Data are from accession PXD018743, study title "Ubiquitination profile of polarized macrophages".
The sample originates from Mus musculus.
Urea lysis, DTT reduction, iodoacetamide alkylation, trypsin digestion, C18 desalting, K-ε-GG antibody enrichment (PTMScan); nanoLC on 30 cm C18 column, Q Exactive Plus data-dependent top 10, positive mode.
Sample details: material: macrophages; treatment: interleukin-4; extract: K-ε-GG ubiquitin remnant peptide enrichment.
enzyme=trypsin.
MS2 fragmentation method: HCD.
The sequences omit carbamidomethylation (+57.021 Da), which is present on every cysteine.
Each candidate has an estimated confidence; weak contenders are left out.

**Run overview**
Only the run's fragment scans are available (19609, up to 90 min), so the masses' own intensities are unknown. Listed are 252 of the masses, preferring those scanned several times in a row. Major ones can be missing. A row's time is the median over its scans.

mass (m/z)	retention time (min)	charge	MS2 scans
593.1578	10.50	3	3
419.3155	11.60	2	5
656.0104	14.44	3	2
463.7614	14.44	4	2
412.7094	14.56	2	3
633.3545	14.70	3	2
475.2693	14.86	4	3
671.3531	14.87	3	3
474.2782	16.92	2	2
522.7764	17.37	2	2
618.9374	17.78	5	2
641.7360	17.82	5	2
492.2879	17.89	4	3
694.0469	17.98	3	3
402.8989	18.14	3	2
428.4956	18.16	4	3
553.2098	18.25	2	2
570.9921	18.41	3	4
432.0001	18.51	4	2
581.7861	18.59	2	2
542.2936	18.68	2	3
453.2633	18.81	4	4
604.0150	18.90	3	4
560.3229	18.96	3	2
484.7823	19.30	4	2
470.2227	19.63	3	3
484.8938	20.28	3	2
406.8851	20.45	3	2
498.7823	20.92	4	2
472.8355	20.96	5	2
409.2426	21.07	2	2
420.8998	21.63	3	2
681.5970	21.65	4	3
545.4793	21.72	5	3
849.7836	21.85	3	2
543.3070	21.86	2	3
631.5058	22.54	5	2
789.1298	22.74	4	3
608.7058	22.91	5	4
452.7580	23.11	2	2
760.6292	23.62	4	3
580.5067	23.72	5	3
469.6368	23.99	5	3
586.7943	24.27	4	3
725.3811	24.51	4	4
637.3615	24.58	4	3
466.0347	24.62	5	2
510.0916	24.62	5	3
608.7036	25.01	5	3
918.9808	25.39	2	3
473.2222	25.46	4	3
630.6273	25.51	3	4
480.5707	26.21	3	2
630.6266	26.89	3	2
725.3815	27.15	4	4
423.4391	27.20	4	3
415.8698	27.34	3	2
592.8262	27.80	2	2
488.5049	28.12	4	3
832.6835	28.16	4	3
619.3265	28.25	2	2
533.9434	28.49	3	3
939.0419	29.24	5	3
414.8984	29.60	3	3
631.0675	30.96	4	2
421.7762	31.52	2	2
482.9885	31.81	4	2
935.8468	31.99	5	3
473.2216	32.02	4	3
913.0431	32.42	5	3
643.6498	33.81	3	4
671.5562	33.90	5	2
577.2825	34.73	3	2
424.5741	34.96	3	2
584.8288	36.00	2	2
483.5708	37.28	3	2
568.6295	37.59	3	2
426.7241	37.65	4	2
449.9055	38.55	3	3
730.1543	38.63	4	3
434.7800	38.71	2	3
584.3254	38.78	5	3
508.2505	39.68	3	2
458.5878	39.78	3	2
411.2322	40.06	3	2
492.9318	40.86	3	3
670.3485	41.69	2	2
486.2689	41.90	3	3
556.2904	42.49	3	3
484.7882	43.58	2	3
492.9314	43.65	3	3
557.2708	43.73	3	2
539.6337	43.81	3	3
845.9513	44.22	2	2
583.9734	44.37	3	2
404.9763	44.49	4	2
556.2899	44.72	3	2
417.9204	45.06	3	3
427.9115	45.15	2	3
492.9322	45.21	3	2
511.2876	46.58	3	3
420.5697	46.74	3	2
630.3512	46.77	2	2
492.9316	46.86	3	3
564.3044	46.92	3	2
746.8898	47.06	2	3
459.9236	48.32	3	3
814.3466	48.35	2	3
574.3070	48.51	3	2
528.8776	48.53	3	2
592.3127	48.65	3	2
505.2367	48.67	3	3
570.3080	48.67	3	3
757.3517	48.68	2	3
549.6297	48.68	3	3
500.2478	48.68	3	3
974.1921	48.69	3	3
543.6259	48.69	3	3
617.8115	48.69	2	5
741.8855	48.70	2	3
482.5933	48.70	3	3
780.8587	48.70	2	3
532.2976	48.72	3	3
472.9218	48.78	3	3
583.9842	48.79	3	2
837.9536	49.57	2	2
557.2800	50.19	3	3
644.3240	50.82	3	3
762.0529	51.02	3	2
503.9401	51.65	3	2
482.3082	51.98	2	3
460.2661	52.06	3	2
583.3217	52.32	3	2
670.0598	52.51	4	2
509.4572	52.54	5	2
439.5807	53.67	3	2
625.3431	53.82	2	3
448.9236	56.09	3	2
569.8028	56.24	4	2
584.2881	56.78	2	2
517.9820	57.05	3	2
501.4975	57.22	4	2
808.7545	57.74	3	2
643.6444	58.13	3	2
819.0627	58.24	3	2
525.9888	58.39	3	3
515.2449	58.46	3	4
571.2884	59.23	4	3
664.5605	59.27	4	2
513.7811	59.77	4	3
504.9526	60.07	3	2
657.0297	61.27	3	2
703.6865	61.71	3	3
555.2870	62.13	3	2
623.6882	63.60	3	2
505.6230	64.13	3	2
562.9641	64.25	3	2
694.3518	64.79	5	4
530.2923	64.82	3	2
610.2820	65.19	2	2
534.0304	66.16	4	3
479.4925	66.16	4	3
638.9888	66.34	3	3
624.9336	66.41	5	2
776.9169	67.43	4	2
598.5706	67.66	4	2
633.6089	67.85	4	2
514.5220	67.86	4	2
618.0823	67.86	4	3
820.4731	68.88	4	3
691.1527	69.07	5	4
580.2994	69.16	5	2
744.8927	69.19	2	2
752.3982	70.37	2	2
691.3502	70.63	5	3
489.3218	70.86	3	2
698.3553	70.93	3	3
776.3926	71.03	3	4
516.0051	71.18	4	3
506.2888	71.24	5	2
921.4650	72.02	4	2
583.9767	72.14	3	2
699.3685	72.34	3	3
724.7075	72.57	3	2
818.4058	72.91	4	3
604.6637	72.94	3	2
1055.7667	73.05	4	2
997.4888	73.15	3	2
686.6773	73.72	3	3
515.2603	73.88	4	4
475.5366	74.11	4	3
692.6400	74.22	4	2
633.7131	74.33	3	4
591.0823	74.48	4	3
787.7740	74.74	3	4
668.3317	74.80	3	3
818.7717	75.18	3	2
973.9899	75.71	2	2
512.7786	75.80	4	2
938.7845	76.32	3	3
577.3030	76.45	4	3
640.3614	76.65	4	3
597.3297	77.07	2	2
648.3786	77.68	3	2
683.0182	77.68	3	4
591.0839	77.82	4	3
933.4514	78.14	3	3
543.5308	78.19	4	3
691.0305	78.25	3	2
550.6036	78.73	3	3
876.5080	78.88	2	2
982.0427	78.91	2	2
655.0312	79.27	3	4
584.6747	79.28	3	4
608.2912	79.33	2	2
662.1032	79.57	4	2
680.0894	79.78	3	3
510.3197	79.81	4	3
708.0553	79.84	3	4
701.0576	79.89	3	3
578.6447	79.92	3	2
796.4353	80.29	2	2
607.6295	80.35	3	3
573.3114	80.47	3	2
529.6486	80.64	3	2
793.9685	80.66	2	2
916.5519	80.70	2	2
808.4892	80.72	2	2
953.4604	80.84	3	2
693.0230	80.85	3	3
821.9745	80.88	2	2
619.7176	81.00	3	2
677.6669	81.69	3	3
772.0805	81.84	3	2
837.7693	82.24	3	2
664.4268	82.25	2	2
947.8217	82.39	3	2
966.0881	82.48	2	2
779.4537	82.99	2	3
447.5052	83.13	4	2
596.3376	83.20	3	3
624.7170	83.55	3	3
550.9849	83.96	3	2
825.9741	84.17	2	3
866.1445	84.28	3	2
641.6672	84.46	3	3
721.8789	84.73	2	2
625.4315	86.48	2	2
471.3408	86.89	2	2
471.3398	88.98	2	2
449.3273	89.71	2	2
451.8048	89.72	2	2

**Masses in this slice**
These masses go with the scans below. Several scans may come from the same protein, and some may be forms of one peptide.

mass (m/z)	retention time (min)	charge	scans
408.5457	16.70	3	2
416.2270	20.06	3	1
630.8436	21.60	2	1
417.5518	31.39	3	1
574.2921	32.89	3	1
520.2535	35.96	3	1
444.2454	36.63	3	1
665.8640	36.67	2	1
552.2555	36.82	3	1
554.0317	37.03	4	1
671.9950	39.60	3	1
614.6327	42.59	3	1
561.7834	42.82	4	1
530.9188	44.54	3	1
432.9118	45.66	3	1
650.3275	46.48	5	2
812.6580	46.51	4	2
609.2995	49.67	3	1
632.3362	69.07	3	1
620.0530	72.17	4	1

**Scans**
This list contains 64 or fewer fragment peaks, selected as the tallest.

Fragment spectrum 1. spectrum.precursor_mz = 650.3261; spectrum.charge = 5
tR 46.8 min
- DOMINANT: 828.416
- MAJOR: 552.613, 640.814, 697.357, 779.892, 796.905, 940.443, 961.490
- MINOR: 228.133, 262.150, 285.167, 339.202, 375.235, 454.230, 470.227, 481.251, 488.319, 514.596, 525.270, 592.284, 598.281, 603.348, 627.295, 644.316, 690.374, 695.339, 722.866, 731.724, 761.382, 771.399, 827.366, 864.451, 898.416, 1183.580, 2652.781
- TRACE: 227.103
Potential peptides:
1. RQPEGGSDLKDPLQAPPEEK(+114.04)PSSSDLISR: 0.90
Annotation: 227.103 -> int PE | 262.150 -> y2 | 285.167 -> b2 | 339.202 -> int PLQ | 375.235 -> y3 | 454.230 -> int DPLQ | 481.251 -> y9(2+) | 488.319 -> y4 | 552.613 -> y14(3+) | 592.284 -> b11(2+) | 598.281 -> int PEEK(+114.04) | 603.348 -> y5 | 640.814 -> b12(2+) | 690.374 -> y6 | 695.339 -> int PPEEK(+114.04) | 697.357 -> b13(2+) | 761.382 -> b14(2+) | 779.892 -> y13(2+) | 796.905 -> b15(2+) | 827.366 -> b8 | 828.416 -> y14(2+) | 864.451 -> y8 | 940.443 -> b9 | 961.490 -> y9 | 1183.580 -> b11

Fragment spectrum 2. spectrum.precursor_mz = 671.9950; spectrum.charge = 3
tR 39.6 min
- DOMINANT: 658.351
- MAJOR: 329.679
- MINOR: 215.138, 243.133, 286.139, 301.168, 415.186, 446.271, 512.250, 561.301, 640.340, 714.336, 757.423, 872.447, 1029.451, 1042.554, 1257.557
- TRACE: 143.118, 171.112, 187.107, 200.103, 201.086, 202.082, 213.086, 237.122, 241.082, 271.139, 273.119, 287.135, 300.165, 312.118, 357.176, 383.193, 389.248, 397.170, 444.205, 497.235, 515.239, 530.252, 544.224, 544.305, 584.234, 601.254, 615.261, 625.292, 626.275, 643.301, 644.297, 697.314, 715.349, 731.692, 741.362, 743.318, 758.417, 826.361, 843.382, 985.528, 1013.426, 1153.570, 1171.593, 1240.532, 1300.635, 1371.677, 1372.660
Potential peptides:
1. LENSAQAEEGLDVPDGK(+114.04)K: 0.99
Annotation: 143.118 -> int GL-CO | 171.112 -> int GL | 200.103 -> int AQ | 201.086 -> int AE | 202.082 -> int NS | 213.086 -> int PD | 215.138 -> a2 | 243.133 -> b2 | 271.139 -> int AQA | 273.119 -> int NSA | 286.139 -> int GLD | 287.135 -> int SAQ | 300.165 -> int GK(+114.04) | 329.679 -> y5(2+) | 357.176 -> b3 | 389.248 -> y2 | 444.205 -> b4 | 446.271 -> y3 | 497.235 -> b5-H2O | 515.239 -> b5 | 561.301 -> y4 | 625.292 -> b6-H2O | 626.275 -> b6-NH3 | 640.340 -> y5-H2O | 643.301 -> b6 | 658.351 -> y5 | 697.314 -> b7-NH3 | 714.336 -> b7 | 741.362 -> y13-H2O(2+) | 757.423 -> y6 | 826.361 -> b8-NH3 | 843.382 -> b8 | 872.447 -> y7 | 985.528 -> y8 | 1029.451 -> b10 | 1042.554 -> y9 | 1153.570 -> y10-H2O | 1171.593 -> y10 | 1240.532 -> b12-NH3 | 1257.557 -> b12 | 1300.635 -> y11 | 1371.677 -> y12

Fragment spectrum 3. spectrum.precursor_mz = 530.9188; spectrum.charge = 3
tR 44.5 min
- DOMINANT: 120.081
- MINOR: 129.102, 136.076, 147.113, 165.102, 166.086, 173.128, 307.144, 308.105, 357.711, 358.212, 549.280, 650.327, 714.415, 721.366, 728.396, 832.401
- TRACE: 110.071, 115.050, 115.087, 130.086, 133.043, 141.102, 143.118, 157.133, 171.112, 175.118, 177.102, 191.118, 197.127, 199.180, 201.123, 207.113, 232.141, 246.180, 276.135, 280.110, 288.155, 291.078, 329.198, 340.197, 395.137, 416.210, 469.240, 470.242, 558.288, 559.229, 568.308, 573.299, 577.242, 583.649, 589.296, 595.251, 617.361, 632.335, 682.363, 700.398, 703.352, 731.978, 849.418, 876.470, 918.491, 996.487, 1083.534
Potential peptides:
1. FCSLSFQATK(+114.04)CK: 0.99
Annotation: 120.081 -> Imm-F | 129.102 -> y1-H2O | 130.086 -> y1-NH3 | 133.043 -> Imm-C(cam) | 147.113 -> y1 | 173.128 -> int SL-CO | 201.123 -> int SL | 276.135 -> int FQ | 280.110 -> a2 | 288.155 -> int SLS | 307.144 -> y2 | 308.105 -> b2 | 395.137 -> b3 | 416.210 -> y6-H2O(2+) | 549.280 -> y3 | 577.242 -> b5-H2O | 595.251 -> b5 | 650.327 -> y4 | 703.352 -> y5-H2O | 721.366 -> y5 | 832.401 -> y6-NH3 | 849.418 -> y6 | 996.487 -> y7 | 1083.534 -> y8

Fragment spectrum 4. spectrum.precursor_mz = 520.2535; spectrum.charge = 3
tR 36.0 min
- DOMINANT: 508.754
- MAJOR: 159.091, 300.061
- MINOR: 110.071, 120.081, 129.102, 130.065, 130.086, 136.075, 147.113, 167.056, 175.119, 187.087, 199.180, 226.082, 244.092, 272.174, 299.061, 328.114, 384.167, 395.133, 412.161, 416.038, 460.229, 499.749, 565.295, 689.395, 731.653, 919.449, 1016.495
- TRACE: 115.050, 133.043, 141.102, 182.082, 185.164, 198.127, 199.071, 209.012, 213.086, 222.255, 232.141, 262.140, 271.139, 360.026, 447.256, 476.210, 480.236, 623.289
Potential peptides:
1. ENWLPDDK(+114.04)GKDK: 0.90
2. ENWLPDDKGK(+114.04)DK: 0.10
Annotation (top candidate): 129.102 -> y1-H2O | 130.086 -> y1-NH3 | 147.113 -> y1 | 159.091 -> Imm-W | 213.086 -> int PD | 226.082 -> b2-H2O | 244.092 -> b2 | 262.140 -> y2 | 328.114 -> int PDD | 412.161 -> b3-H2O | 447.256 -> y4 | 460.229 -> y7(2+) | 499.749 -> y8-H2O(2+) | 508.754 -> y8(2+) | 565.295 -> y9(2+) | 623.289 -> b5-NH3 | 689.395 -> y5 | 919.449 -> y7 | 1016.495 -> y8

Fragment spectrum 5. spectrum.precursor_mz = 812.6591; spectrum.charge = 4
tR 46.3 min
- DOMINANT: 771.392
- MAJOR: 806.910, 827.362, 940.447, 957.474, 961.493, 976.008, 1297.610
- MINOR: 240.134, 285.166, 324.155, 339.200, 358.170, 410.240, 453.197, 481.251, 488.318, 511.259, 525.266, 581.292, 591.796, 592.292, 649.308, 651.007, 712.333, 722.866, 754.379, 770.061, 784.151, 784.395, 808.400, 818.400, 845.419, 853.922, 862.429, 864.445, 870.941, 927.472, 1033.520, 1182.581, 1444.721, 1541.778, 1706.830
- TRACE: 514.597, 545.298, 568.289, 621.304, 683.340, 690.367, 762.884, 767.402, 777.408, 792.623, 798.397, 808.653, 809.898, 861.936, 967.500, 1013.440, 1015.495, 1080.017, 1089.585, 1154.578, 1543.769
The same neutral mass as scan 1, in a different charge state. A modification may sit on another residue here, which would move the fragments between the two sites. The peaks in common include scan 1's b2, b8, b9, y4, y8, y9 and y9(2+).
Potential peptides:
1. RQPEGGSDLK(+114.04)DPLQAPPEEKPSSSDLISR: 0.99
Annotation: 285.166 -> b2 | 324.155 -> int PPE | 339.200 -> int PLQ | 358.170 -> int K(+114.04)D | 410.240 -> int PLQA | 453.197 -> int PPEE | 481.251 -> y9(2+) | 488.318 -> y4 | 511.259 -> b4 | 514.597 -> y14(3+) | 545.298 -> y10(2+) | 581.292 -> int PPEEK | 591.796 -> b10(2+) | 649.308 -> b11(2+) | 651.007 -> y18(3+) | 712.333 -> b7 | 722.866 -> y13(2+) | 754.379 -> b13(2+) | 762.884 -> y14-NH3(2+) | 770.061 -> y20(3+) | 771.392 -> y14(2+) | 777.408 -> y7 | 798.397 -> y15-NH3(2+) | 806.910 -> y15(2+) | 808.400 -> p-NH3(4+) | 808.653 -> p-NH3(4+) 13C | 809.898 -> b14-NH3(2+) | 818.400 -> b14(2+) | 827.362 -> b8 | 845.419 -> b15-NH3(2+) | 853.922 -> b15(2+) | 861.936 -> y16-H2O(2+) | 862.429 -> y16-NH3(2+) | 864.445 -> y8 | 870.941 -> y16(2+) | 927.472 -> y17(2+) | 940.447 -> b9 | 961.493 -> y9 | 967.500 -> y18-NH3(2+) | 976.008 -> y18(2+) | 1015.495 -> b18(2+) | 1033.520 -> y19(2+) | 1080.017 -> b19(2+) | 1089.585 -> y10 | 1154.578 -> y20(2+) | 1182.581 -> b10 | 1297.610 -> b11 | 1444.721 -> y13 | 1541.778 -> y14 | 1706.830 -> b15

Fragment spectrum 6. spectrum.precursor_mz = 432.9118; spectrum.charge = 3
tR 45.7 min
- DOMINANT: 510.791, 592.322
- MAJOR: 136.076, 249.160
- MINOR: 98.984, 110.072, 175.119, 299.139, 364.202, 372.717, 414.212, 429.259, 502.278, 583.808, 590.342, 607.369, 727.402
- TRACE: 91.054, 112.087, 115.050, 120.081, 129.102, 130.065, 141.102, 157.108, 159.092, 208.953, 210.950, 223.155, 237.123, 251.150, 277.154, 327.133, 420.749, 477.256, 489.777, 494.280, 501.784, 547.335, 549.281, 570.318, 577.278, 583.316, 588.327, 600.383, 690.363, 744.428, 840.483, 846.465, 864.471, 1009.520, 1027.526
Potential peptides:
1. IYYLHIYRR: 0.99
Annotation: 110.072 -> Imm-H | 112.087 -> Imm-R-NH3 | 136.076 -> Imm-Y | 157.108 -> y1-H2O | 175.119 -> y1 | 223.155 -> int LH-CO | 249.160 -> a2 | 251.150 -> int LH | 277.154 -> b2 | 299.139 -> int YY-CO | 327.133 -> int YY | 364.202 -> y5-NH3(2+) | 372.717 -> y5(2+) | 414.212 -> int YLH | 420.749 -> y6-NH3(2+) | 429.259 -> y6(2+) | 477.256 -> y3-NH3 | 494.280 -> y3 | 502.278 -> y7-NH3(2+) | 510.791 -> y7(2+) | 570.318 -> int HIYR | 577.278 -> int YYLH | 583.808 -> y8-NH3(2+) | 590.342 -> y4-NH3 | 592.322 -> y8(2+) | 607.369 -> y4 | 690.363 -> b5 | 727.402 -> y5-NH3 | 744.428 -> y5 | 840.483 -> y6-NH3

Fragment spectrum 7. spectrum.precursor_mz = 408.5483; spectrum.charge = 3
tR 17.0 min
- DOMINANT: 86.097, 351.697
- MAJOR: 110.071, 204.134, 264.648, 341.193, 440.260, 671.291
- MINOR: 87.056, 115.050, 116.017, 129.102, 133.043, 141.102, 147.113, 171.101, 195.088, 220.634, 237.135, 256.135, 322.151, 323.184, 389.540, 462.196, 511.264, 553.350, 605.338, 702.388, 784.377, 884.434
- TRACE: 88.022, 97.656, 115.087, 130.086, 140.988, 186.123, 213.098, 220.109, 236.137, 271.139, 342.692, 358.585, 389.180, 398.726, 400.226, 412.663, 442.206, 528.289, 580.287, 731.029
Potential peptides:
1. PK(+114.04)NGCIVHGK: 0.99
Annotation: 86.097 -> Imm-L/I | 87.056 -> Imm-N | 110.071 -> Imm-H | 129.102 -> y1-H2O | 130.086 -> y1-NH3 | 133.043 -> Imm-C(cam) | 147.113 -> y1 | 171.101 -> y3(2+) | 186.123 -> y2-H2O | 195.088 -> int HG | 204.134 -> y2 | 220.634 -> y4(2+) | 237.135 -> int VH | 256.135 -> b4(2+) | 323.184 -> y3-H2O | 341.193 -> y3 | 440.260 -> y4 | 511.264 -> b4 | 553.350 -> y5 | 671.291 -> b5 | 784.377 -> b6 | 884.434 -> y8

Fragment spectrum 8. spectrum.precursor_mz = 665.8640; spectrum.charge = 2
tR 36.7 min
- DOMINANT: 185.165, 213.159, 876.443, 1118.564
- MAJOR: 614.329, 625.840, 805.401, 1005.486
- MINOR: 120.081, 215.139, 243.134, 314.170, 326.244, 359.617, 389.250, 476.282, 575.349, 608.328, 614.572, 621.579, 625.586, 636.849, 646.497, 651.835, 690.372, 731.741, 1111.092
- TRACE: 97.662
Potential peptides:
1. IVLEADDVSK(+114.04)K: 0.95
Annotation: 185.165 -> a2 | 213.159 -> b2 | 215.139 -> int LE-CO | 243.134 -> int LE | 314.170 -> int LEA | 326.244 -> b3 | 389.250 -> y2 | 476.282 -> y3 | 575.349 -> y4 | 690.372 -> y5 | 805.401 -> y6 | 876.443 -> y7 | 1005.486 -> y8 | 1118.564 -> y9

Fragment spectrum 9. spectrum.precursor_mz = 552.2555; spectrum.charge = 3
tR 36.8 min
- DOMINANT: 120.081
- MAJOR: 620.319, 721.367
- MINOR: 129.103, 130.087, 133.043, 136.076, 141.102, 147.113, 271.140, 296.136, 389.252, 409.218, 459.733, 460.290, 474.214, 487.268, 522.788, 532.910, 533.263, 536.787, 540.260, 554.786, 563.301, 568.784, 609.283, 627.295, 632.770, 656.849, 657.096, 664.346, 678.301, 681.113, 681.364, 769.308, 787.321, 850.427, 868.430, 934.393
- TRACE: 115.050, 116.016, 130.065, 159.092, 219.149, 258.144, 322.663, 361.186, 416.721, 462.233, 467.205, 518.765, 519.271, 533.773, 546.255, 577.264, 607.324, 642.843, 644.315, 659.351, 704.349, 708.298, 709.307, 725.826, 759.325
Potential peptides:
1. TGHLMSCFTCAK(+114.04)K: 0.99
Annotation: 120.081 -> Imm-F | 129.103 -> y1-H2O | 130.087 -> y1-NH3 | 133.043 -> Imm-C(cam) | 147.113 -> y1 | 296.136 -> b3 | 361.186 -> y5(2+) | 389.252 -> y2 | 409.218 -> b4 | 460.290 -> y3 | 474.214 -> int CAK(+114.04) | 540.260 -> b5 | 546.255 -> p-H2O(3+) | 609.283 -> b6-H2O | 620.319 -> y4 | 627.295 -> b6 | 721.367 -> y5 | 759.325 -> a7 | 769.308 -> b7-H2O | 787.321 -> b7 | 850.427 -> y6-H2O | 868.430 -> y6 | 934.393 -> b8

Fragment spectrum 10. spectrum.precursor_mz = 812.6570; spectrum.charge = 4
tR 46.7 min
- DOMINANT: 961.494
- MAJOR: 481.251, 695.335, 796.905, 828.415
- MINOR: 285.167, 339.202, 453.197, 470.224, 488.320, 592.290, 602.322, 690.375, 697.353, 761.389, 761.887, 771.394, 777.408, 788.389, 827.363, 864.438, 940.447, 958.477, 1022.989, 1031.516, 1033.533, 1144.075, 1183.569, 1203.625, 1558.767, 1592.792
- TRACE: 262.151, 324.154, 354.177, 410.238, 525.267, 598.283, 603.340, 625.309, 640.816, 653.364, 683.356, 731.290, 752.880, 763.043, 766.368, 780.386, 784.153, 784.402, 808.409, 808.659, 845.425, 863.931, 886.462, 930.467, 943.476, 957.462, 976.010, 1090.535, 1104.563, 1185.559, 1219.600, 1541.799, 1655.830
Same neutral mass as scan 1, at another charge and at about the same time. The peaks in common include that scan's y2, y4, y5, y6, y8, y9, y9(2+) and y14(2+).
Potential peptides:
1. RQPEGGSDLKDPLQAPPEEK(+114.04)PSSSDLISR: 0.99
Annotation: 262.151 -> y2 | 285.167 -> b2 | 324.154 -> int PPE | 339.202 -> int PLQ | 410.238 -> int PLQA | 453.197 -> int PPEE | 481.251 -> y9(2+) | 488.320 -> y4 | 592.290 -> b11(2+) | 598.283 -> int PEEK(+114.04) | 602.322 -> y10(2+) | 603.340 -> y5 | 625.309 -> b6 | 640.816 -> b12(2+) | 690.375 -> y6 | 695.335 -> int PPEEK(+114.04) | 697.353 -> b13(2+) | 752.880 -> b14-NH3(2+) | 761.389 -> b14(2+) | 761.887 -> b14(2+) 13C | 763.043 -> b20(3+) | 777.408 -> y7 | 788.389 -> b15-NH3(2+) | 796.905 -> b15(2+) | 808.409 -> p-NH3(4+) | 808.659 -> p-NH3(4+) 13C | 827.363 -> b8 | 828.415 -> y14(2+) | 845.425 -> b16(2+) | 863.931 -> y15(2+) | 864.438 -> y8 | 940.447 -> b9 | 943.476 -> y9-H2O | 958.477 -> b18(2+) | 961.494 -> y9 | 976.010 -> y17-NH3(2+) | 1022.989 -> b19(2+) | 1090.535 -> y19(2+) | 1144.075 -> b20(2+) | 1183.569 -> b11 | 1203.625 -> y10 | 1558.767 -> y13 | 1592.792 -> b15 | 1655.830 -> y14

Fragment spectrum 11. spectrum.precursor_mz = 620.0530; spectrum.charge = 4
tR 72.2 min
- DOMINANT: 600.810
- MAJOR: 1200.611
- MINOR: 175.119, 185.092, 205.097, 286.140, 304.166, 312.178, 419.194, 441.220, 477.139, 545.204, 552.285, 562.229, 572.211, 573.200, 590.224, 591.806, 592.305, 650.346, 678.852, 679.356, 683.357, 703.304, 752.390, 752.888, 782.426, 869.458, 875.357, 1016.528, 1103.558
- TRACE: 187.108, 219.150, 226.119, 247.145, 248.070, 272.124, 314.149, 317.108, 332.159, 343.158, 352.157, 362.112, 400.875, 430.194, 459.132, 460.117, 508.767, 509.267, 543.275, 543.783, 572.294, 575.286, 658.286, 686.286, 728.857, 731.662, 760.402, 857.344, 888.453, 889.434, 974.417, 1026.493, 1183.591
Potential peptides:
1. CSNDLLGDVFGVPSFSVK(+114.04)EHR: 0.99
Annotation: 175.119 -> y1 | 185.092 -> int PS | 187.108 -> int SV | 205.097 -> int FG | 219.150 -> int VF-CO | 247.145 -> int VF | 248.070 -> b2 | 272.124 -> int GDV | 286.140 -> int LGD | 304.166 -> int VFG | 312.178 -> y2 | 314.149 -> int PSF-H2O | 317.108 -> int SND | 332.159 -> int PSF | 343.158 -> int NDL | 362.112 -> b3 | 400.875 -> y9(3+) | 419.194 -> int GDVF | 430.194 -> int SNDL | 441.220 -> y3 | 459.132 -> b4-H2O | 460.117 -> b4-NH3 | 477.139 -> b4 | 508.767 -> y7(2+) | 509.267 -> y7(2+) 13C | 543.275 -> y8-H2O(2+) | 552.285 -> y8(2+) | 562.229 -> a5 | 572.211 -> b5-H2O | 573.200 -> b5-NH3 | 590.224 -> b5 | 591.806 -> y9-H2O(2+) | 592.305 -> y15(3+) | 600.810 -> y9(2+) | 650.346 -> y10(2+) | 678.852 -> y11(2+) | 679.356 -> y11(2+) 13C | 683.357 -> y4 | 686.286 -> b6-NH3 | 703.304 -> b6 | 752.390 -> y12(2+) | 752.888 -> y12(2+) 13C | 760.402 -> int PSFSVK(+114.04) | 782.426 -> y5 | 857.344 -> b8-H2O | 869.458 -> y6 | 875.357 -> b8 | 974.417 -> b9 | 1016.528 -> y7 | 1103.558 -> y8 | 1183.591 -> y9-NH3 | 1200.611 -> y9

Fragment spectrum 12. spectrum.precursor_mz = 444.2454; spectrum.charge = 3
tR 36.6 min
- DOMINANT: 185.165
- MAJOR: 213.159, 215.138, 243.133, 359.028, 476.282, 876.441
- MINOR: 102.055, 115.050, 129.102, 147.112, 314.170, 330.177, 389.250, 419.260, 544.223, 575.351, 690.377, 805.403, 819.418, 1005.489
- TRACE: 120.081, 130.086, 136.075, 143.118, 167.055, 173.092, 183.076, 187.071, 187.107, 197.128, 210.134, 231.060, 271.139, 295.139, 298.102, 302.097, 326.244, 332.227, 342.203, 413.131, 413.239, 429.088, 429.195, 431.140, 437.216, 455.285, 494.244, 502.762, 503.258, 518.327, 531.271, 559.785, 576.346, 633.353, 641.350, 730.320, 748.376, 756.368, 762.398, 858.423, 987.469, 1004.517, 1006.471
The same neutral mass as scan 8, at another charge and at about the same time. Shared peaks include that scan's b3, y2, y3, y4, y5, y6, y7 and y8.
Potential peptides:
1. IVLEADDVSK(+114.04)K: 0.99
Annotation: 102.055 -> Imm-E | 129.102 -> y1-H2O | 130.086 -> y1-NH3 | 147.112 -> y1 | 185.165 -> a2 | 187.071 -> int AD | 187.107 -> int VS | 213.159 -> b2 | 215.138 -> int LE-CO | 231.060 -> int DD | 243.133 -> int LE | 302.097 -> int ADD | 314.170 -> int LEA | 326.244 -> b3 | 330.177 -> int SK(+114.04) | 342.203 -> int VLE | 389.250 -> y2 | 413.239 -> int VLEA | 429.195 -> int LEAD | 431.140 -> int EADD | 455.285 -> b4 | 476.282 -> y3 | 494.244 -> y8-H2O(2+) | 559.785 -> y9(2+) | 575.351 -> y4 | 641.350 -> b6 | 690.377 -> y5 | 756.368 -> b7 | 805.403 -> y6 | 858.423 -> y7-H2O | 876.441 -> y7 | 987.469 -> y8-H2O | 1005.489 -> y8

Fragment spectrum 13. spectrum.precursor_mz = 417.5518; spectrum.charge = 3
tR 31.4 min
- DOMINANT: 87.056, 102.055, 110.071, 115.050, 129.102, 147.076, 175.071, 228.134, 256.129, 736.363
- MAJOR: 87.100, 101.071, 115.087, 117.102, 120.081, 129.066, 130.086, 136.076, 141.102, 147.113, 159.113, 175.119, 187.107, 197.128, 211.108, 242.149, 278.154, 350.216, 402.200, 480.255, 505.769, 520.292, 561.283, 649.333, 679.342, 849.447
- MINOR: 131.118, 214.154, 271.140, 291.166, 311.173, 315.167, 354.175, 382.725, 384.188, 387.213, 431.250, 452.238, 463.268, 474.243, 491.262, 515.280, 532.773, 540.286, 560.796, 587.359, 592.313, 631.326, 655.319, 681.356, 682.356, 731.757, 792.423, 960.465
Potential peptides:
1. SSVQLSEK(+114.04)MK: 0.99
Annotation: 101.071 -> Imm-Q | 102.055 -> Imm-E | 129.102 -> y1-H2O | 130.086 -> y1-NH3 | 147.076 -> a2 | 147.113 -> y1 | 175.071 -> b2 | 256.129 -> b3-H2O | 278.154 -> y2 | 315.167 -> int SVQ | 384.188 -> b4-H2O | 402.200 -> b4 | 480.255 -> y7-H2O(2+) | 515.280 -> b5 | 520.292 -> y3 | 631.326 -> y4-H2O | 649.333 -> y4 | 736.363 -> y5 | 849.447 -> y6

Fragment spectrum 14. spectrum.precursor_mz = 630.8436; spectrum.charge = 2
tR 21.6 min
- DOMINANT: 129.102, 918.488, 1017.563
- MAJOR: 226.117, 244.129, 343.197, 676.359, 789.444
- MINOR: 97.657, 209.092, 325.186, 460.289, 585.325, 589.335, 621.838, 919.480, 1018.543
Potential peptides:
1. DKVEISEK(+114.04)AK: 0.95
Annotation: 129.102 -> y1-H2O | 226.117 -> b2-H2O | 244.129 -> b2 | 325.186 -> b3-H2O | 343.197 -> b3 | 460.289 -> y3 | 585.325 -> b5 | 589.335 -> y4 | 621.838 -> p-H2O(2+) | 676.359 -> y5 | 789.444 -> y6 | 918.488 -> y7 | 1017.563 -> y8

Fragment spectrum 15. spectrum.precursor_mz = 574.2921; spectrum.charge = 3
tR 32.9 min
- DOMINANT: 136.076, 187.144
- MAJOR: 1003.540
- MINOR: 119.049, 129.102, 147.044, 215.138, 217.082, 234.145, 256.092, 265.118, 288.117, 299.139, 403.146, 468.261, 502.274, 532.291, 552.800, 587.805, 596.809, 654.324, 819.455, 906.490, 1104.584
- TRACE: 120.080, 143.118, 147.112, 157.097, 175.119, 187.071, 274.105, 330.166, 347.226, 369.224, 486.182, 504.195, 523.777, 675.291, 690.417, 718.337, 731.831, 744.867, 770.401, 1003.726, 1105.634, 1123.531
Potential peptides:
1. TLDTGETPSETK(+114.04)ISK: 0.99
Annotation: 129.102 -> y1-H2O | 147.112 -> y1 | 187.071 -> int GE | 187.144 -> a2 | 215.138 -> b2 | 217.082 -> int DT | 234.145 -> y2 | 256.092 -> int DTG-H2O | 274.105 -> int DTG | 288.117 -> int TGE | 330.166 -> b3 | 347.226 -> y3 | 403.146 -> int DTGE | 502.274 -> y8(2+) | 552.800 -> y9(2+) | 690.417 -> y5 | 744.867 -> y13-H2O(2+) | 770.401 -> int PSETK(+114.04)I | 819.455 -> y6 | 906.490 -> y7 | 1003.540 -> y8 | 1104.584 -> y9

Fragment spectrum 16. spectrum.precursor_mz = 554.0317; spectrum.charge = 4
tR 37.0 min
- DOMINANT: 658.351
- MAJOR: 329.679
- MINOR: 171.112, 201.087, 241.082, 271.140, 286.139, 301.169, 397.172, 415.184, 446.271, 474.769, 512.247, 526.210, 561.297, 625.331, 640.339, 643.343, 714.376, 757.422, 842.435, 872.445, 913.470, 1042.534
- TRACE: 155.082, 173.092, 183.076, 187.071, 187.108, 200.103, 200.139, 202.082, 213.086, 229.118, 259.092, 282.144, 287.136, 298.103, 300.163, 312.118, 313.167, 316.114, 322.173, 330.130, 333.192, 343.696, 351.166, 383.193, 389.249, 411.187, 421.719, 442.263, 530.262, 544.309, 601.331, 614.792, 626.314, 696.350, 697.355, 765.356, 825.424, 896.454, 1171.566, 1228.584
Compared with scan 2, this peptide measures about 199.13 Da heavier. The peaks in common include scan 2's y2, y3, y4, y5, y5(2+), y6 and y7. Moved by the same mass: that scan's b2 to 442.263 (b4 here), b4 to 643.343 (b6 here), b5 to 714.376 (b7 here), b6 to 842.435 (b8 here), b7 to 913.470 (b9 here).
Potential peptides:
1. AKLENSAQAEEGLDVPDGK(+114.04)K: 0.99
Annotation: 171.112 -> int GL | 173.092 -> int AE-CO | 183.076 -> int AE-H2O | 187.071 -> int EG | 200.103 -> int AQ | 200.139 -> b2 | 201.087 -> int AE | 202.082 -> int NS | 213.086 -> int PD | 229.118 -> int LD | 241.082 -> int EE-H2O | 259.092 -> int EE | 271.140 -> int AQA | 286.139 -> int GLD | 287.136 -> int SAQ | 298.103 -> int EEG-H2O | 312.118 -> int AEE-H2O | 313.167 -> b6-H2O(2+) | 316.114 -> int EEG | 322.173 -> b6(2+) | 329.679 -> y5(2+) | 330.130 -> int AEE | 389.249 -> y2 | 415.184 -> int EGLD | 421.719 -> b8(2+) | 442.263 -> b4 | 446.271 -> y3 | 512.247 -> int PDGK(+114.04) | 561.297 -> y4 | 614.792 -> b12(2+) | 625.331 -> b6-H2O | 626.314 -> b6-NH3 | 640.339 -> y5-H2O | 643.343 -> b6 | 658.351 -> y5 | 697.355 -> b7-NH3 | 714.376 -> b7 | 757.422 -> y6 | 842.435 -> b8 | 872.445 -> y7 | 896.454 -> b9-NH3 | 913.470 -> b9 | 1171.566 -> b11 | 1228.584 -> b12

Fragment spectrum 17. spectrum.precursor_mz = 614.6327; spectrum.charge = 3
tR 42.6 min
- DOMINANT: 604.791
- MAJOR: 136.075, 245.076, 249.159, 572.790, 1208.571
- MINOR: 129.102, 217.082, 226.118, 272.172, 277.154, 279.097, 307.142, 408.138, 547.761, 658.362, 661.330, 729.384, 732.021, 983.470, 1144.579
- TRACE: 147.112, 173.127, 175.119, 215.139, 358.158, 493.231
Potential peptides:
1. IYDEIPQSK(+114.04)M(+15.99)LSCK: 0.90
Annotation: 129.102 -> y1-H2O | 136.075 -> Imm-Y | 147.112 -> y1 | 217.082 -> int DE-CO | 226.118 -> int PQ | 245.076 -> int DE | 249.159 -> a2 | 277.154 -> b2 | 279.097 -> int YD | 307.142 -> y2 | 358.158 -> int DEI | 408.138 -> int YDE | 572.790 -> y9-CH4SO(2+) | 604.791 -> y9(2+) | 661.330 -> y10(2+) | 983.470 -> y7 | 1144.579 -> y9-CH4SO | 1208.571 -> y9

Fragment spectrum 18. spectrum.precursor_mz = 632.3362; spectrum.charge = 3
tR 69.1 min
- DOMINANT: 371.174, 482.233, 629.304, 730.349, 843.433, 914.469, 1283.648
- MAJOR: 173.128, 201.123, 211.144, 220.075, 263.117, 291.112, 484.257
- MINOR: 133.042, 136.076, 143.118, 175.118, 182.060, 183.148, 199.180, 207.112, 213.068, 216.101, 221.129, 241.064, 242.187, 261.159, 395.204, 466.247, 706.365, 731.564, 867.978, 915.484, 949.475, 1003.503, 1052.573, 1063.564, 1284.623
Potential peptides: not identified

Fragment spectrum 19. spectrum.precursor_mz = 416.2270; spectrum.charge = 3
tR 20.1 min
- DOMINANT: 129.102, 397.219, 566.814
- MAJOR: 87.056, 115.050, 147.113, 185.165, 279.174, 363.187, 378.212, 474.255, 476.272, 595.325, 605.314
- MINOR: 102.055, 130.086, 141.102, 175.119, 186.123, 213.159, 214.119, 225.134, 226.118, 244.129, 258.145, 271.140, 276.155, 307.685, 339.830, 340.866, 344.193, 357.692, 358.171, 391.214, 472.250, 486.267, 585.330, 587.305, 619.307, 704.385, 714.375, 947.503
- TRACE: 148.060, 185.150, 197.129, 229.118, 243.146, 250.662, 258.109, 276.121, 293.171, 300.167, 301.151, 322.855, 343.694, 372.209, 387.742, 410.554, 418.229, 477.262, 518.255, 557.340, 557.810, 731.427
Potential peptides:
1. GK(+114.04)DKVEISEK: 0.95
Annotation: 102.055 -> Imm-E | 129.102 -> y1-H2O | 130.086 -> y1-NH3 | 147.113 -> y1 | 258.145 -> y2-H2O | 276.155 -> y2 | 300.167 -> b2 | 363.187 -> y3 | 397.219 -> y9(3+) | 410.554 -> p-NH3(3+) | 474.255 -> y8(2+) | 476.272 -> y4 | 486.267 -> b8(2+) | 587.305 -> y5-H2O | 595.325 -> y9(2+) | 605.314 -> y5 | 704.385 -> y6 | 947.503 -> y8

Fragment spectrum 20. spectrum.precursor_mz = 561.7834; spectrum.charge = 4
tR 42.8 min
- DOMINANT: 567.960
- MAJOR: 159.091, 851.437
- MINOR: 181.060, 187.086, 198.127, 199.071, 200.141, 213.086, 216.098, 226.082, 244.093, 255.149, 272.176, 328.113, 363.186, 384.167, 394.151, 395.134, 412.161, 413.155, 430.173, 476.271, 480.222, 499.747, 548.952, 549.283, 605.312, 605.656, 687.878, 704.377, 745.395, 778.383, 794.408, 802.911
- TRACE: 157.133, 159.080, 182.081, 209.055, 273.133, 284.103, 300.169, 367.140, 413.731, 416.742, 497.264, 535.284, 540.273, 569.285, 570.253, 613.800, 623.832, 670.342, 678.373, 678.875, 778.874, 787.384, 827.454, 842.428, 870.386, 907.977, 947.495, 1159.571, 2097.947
Relative to scan 4, the neutral mass is about 685.37 Da heavier. Recurring here: scan 4's b2. Shifted by that mass, divided by the ion's charge: scan 4's y2 to 947.495 (y8 here), y7(2+) to 802.911 (y13(2+) here), y8(2+) to 851.437 (y14(2+) here), y9(2+) to 907.977 (y15(2+) here).
Potential peptides:
1. ENWLPDDKGK(+114.04)DKVEISEK: 0.80
2. ENWLPDDK(+114.04)GKDKVEISEK: 0.15
Annotation (top candidate): 159.091 -> Imm-W | 213.086 -> int PD | 216.098 -> a2 | 226.082 -> b2-H2O | 244.093 -> b2 | 272.176 -> int WL-CO | 300.169 -> int WL | 328.113 -> int PDD | 363.186 -> y3 | 412.161 -> b3-H2O | 416.742 -> y7(2+) | 430.173 -> b3 | 476.271 -> y4 | 497.264 -> y12(3+) | 567.960 -> y14(3+) | 605.312 -> y5 | 605.656 -> y15(3+) | 623.832 -> y10(2+) | 678.875 -> y11-H2O(2+) | 687.878 -> y11(2+) | 704.377 -> y6 | 745.395 -> y12(2+) | 794.408 -> y13-NH3(2+) | 802.911 -> y13(2+) | 842.428 -> y14-H2O(2+) | 851.437 -> y14(2+) | 907.977 -> y15(2+) | 947.495 -> y8

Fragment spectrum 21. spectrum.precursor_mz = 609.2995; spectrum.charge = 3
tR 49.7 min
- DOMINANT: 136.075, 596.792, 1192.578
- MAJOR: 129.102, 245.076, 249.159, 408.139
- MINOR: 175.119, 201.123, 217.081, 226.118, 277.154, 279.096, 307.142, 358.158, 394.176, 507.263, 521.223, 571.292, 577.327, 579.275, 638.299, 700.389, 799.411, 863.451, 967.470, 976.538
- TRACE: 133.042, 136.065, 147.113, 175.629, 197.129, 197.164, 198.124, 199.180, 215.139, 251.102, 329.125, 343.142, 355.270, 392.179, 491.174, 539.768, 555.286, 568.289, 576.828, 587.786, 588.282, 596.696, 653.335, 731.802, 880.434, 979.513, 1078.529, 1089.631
Compared with scan 17, the neutral mass is about 16.00 Da lighter. Shared peaks include scan 17's b2, y1 and y2. Shifted by that mass, divided by the ion's charge: scan 17's y7 to 967.470, y9 to 1192.578, y9(2+) to 596.792, y10(2+) to 653.335.
Potential peptides:
1. IYDEIPQSK(+114.04)MLSCK: 0.99
Annotation: 129.102 -> y1-H2O | 133.042 -> Imm-C(cam) | 136.075 -> Imm-Y | 147.113 -> y1 | 198.124 -> int PQ-CO | 201.123 -> int LS | 217.081 -> int DE-CO | 226.118 -> int PQ | 245.076 -> int DE | 249.159 -> a2 | 251.102 -> int YD-CO | 277.154 -> b2 | 279.096 -> int YD | 307.142 -> y2 | 358.158 -> int DEI | 392.179 -> b3 | 394.176 -> y3 | 408.139 -> int YDE | 507.263 -> y4 | 521.223 -> b4 | 555.286 -> int PQSK(+114.04) | 587.786 -> y9-H2O(2+) | 588.282 -> y9-NH3(2+) | 596.792 -> y9(2+) | 638.299 -> y5 | 653.335 -> y10(2+) | 799.411 -> int PQSK(+114.04)ML | 880.434 -> y6 | 967.470 -> y7 | 1192.578 -> y9

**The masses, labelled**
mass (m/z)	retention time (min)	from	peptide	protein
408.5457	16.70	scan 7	PK(+114.04)NGCIVHGK	Mdm2
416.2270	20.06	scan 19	GK(+114.04)DKVEISEK	Mdm2
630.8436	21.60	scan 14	DKVEISEK(+114.04)AK	Mdm2
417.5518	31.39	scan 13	SSVQLSEK(+114.04)MK	Cd84
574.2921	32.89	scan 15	TLDTGETPSETK(+114.04)ISK	Cnot11
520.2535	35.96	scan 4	ENWLPDDK(+114.04)GKDK (site uncertain)	Mdm2
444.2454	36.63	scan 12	IVLEADDVSK(+114.04)K	Cd84
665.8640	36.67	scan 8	IVLEADDVSK(+114.04)K	Cd84
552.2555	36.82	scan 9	TGHLMSCFTCAK(+114.04)K	Mdm2
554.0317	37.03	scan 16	AKLENSAQAEEGLDVPDGK(+114.04)K	Mdm2
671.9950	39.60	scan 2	LENSAQAEEGLDVPDGK(+114.04)K	Mdm2
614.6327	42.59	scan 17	IYDEIPQSK(+114.04)M(+15.99)LSCK	Cd84
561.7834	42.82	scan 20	ENWLPDDKGK(+114.04)DKVEISEK (site uncertain)	Mdm2
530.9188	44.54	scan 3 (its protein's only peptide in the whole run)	FCSLSFQATK(+114.04)CK	Tdrd7 (rests on one peptide)
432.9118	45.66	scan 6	IYYLHIYRR	Cd84
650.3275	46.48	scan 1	RQPEGGSDLKDPLQAPPEEK(+114.04)PSSSDLISR	Mdm2
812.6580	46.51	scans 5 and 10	RQPEGGSDLKDPLQAPPEEK(+114.04)PSSSDLISR	Mdm2
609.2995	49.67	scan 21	IYDEIPQSK(+114.04)MLSCK	Cd84
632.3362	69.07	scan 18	no label	-
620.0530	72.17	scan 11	CSNDLLGDVFGVPSFSVK(+114.04)EHR	Mdm2

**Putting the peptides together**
- Scans 1, 2, 4, 5, 7, 9, 10, 11, 14, 16, 19 and 20: 10 peptides of E3 ubiquitin-protein ligase Mdm2 (Mdm2, P23804). These scans cover residues 77-97, 124-152, 325-362 and 443-465 of its 489 residues.
- Scans 6, 8, 12, 13, 17 and 21: 4 peptides of SLAM family member 5 (Cd84, Q18PI6). These scans cover residues 120-128, 252-262, 279-292 and 301-310 of its 329 residues.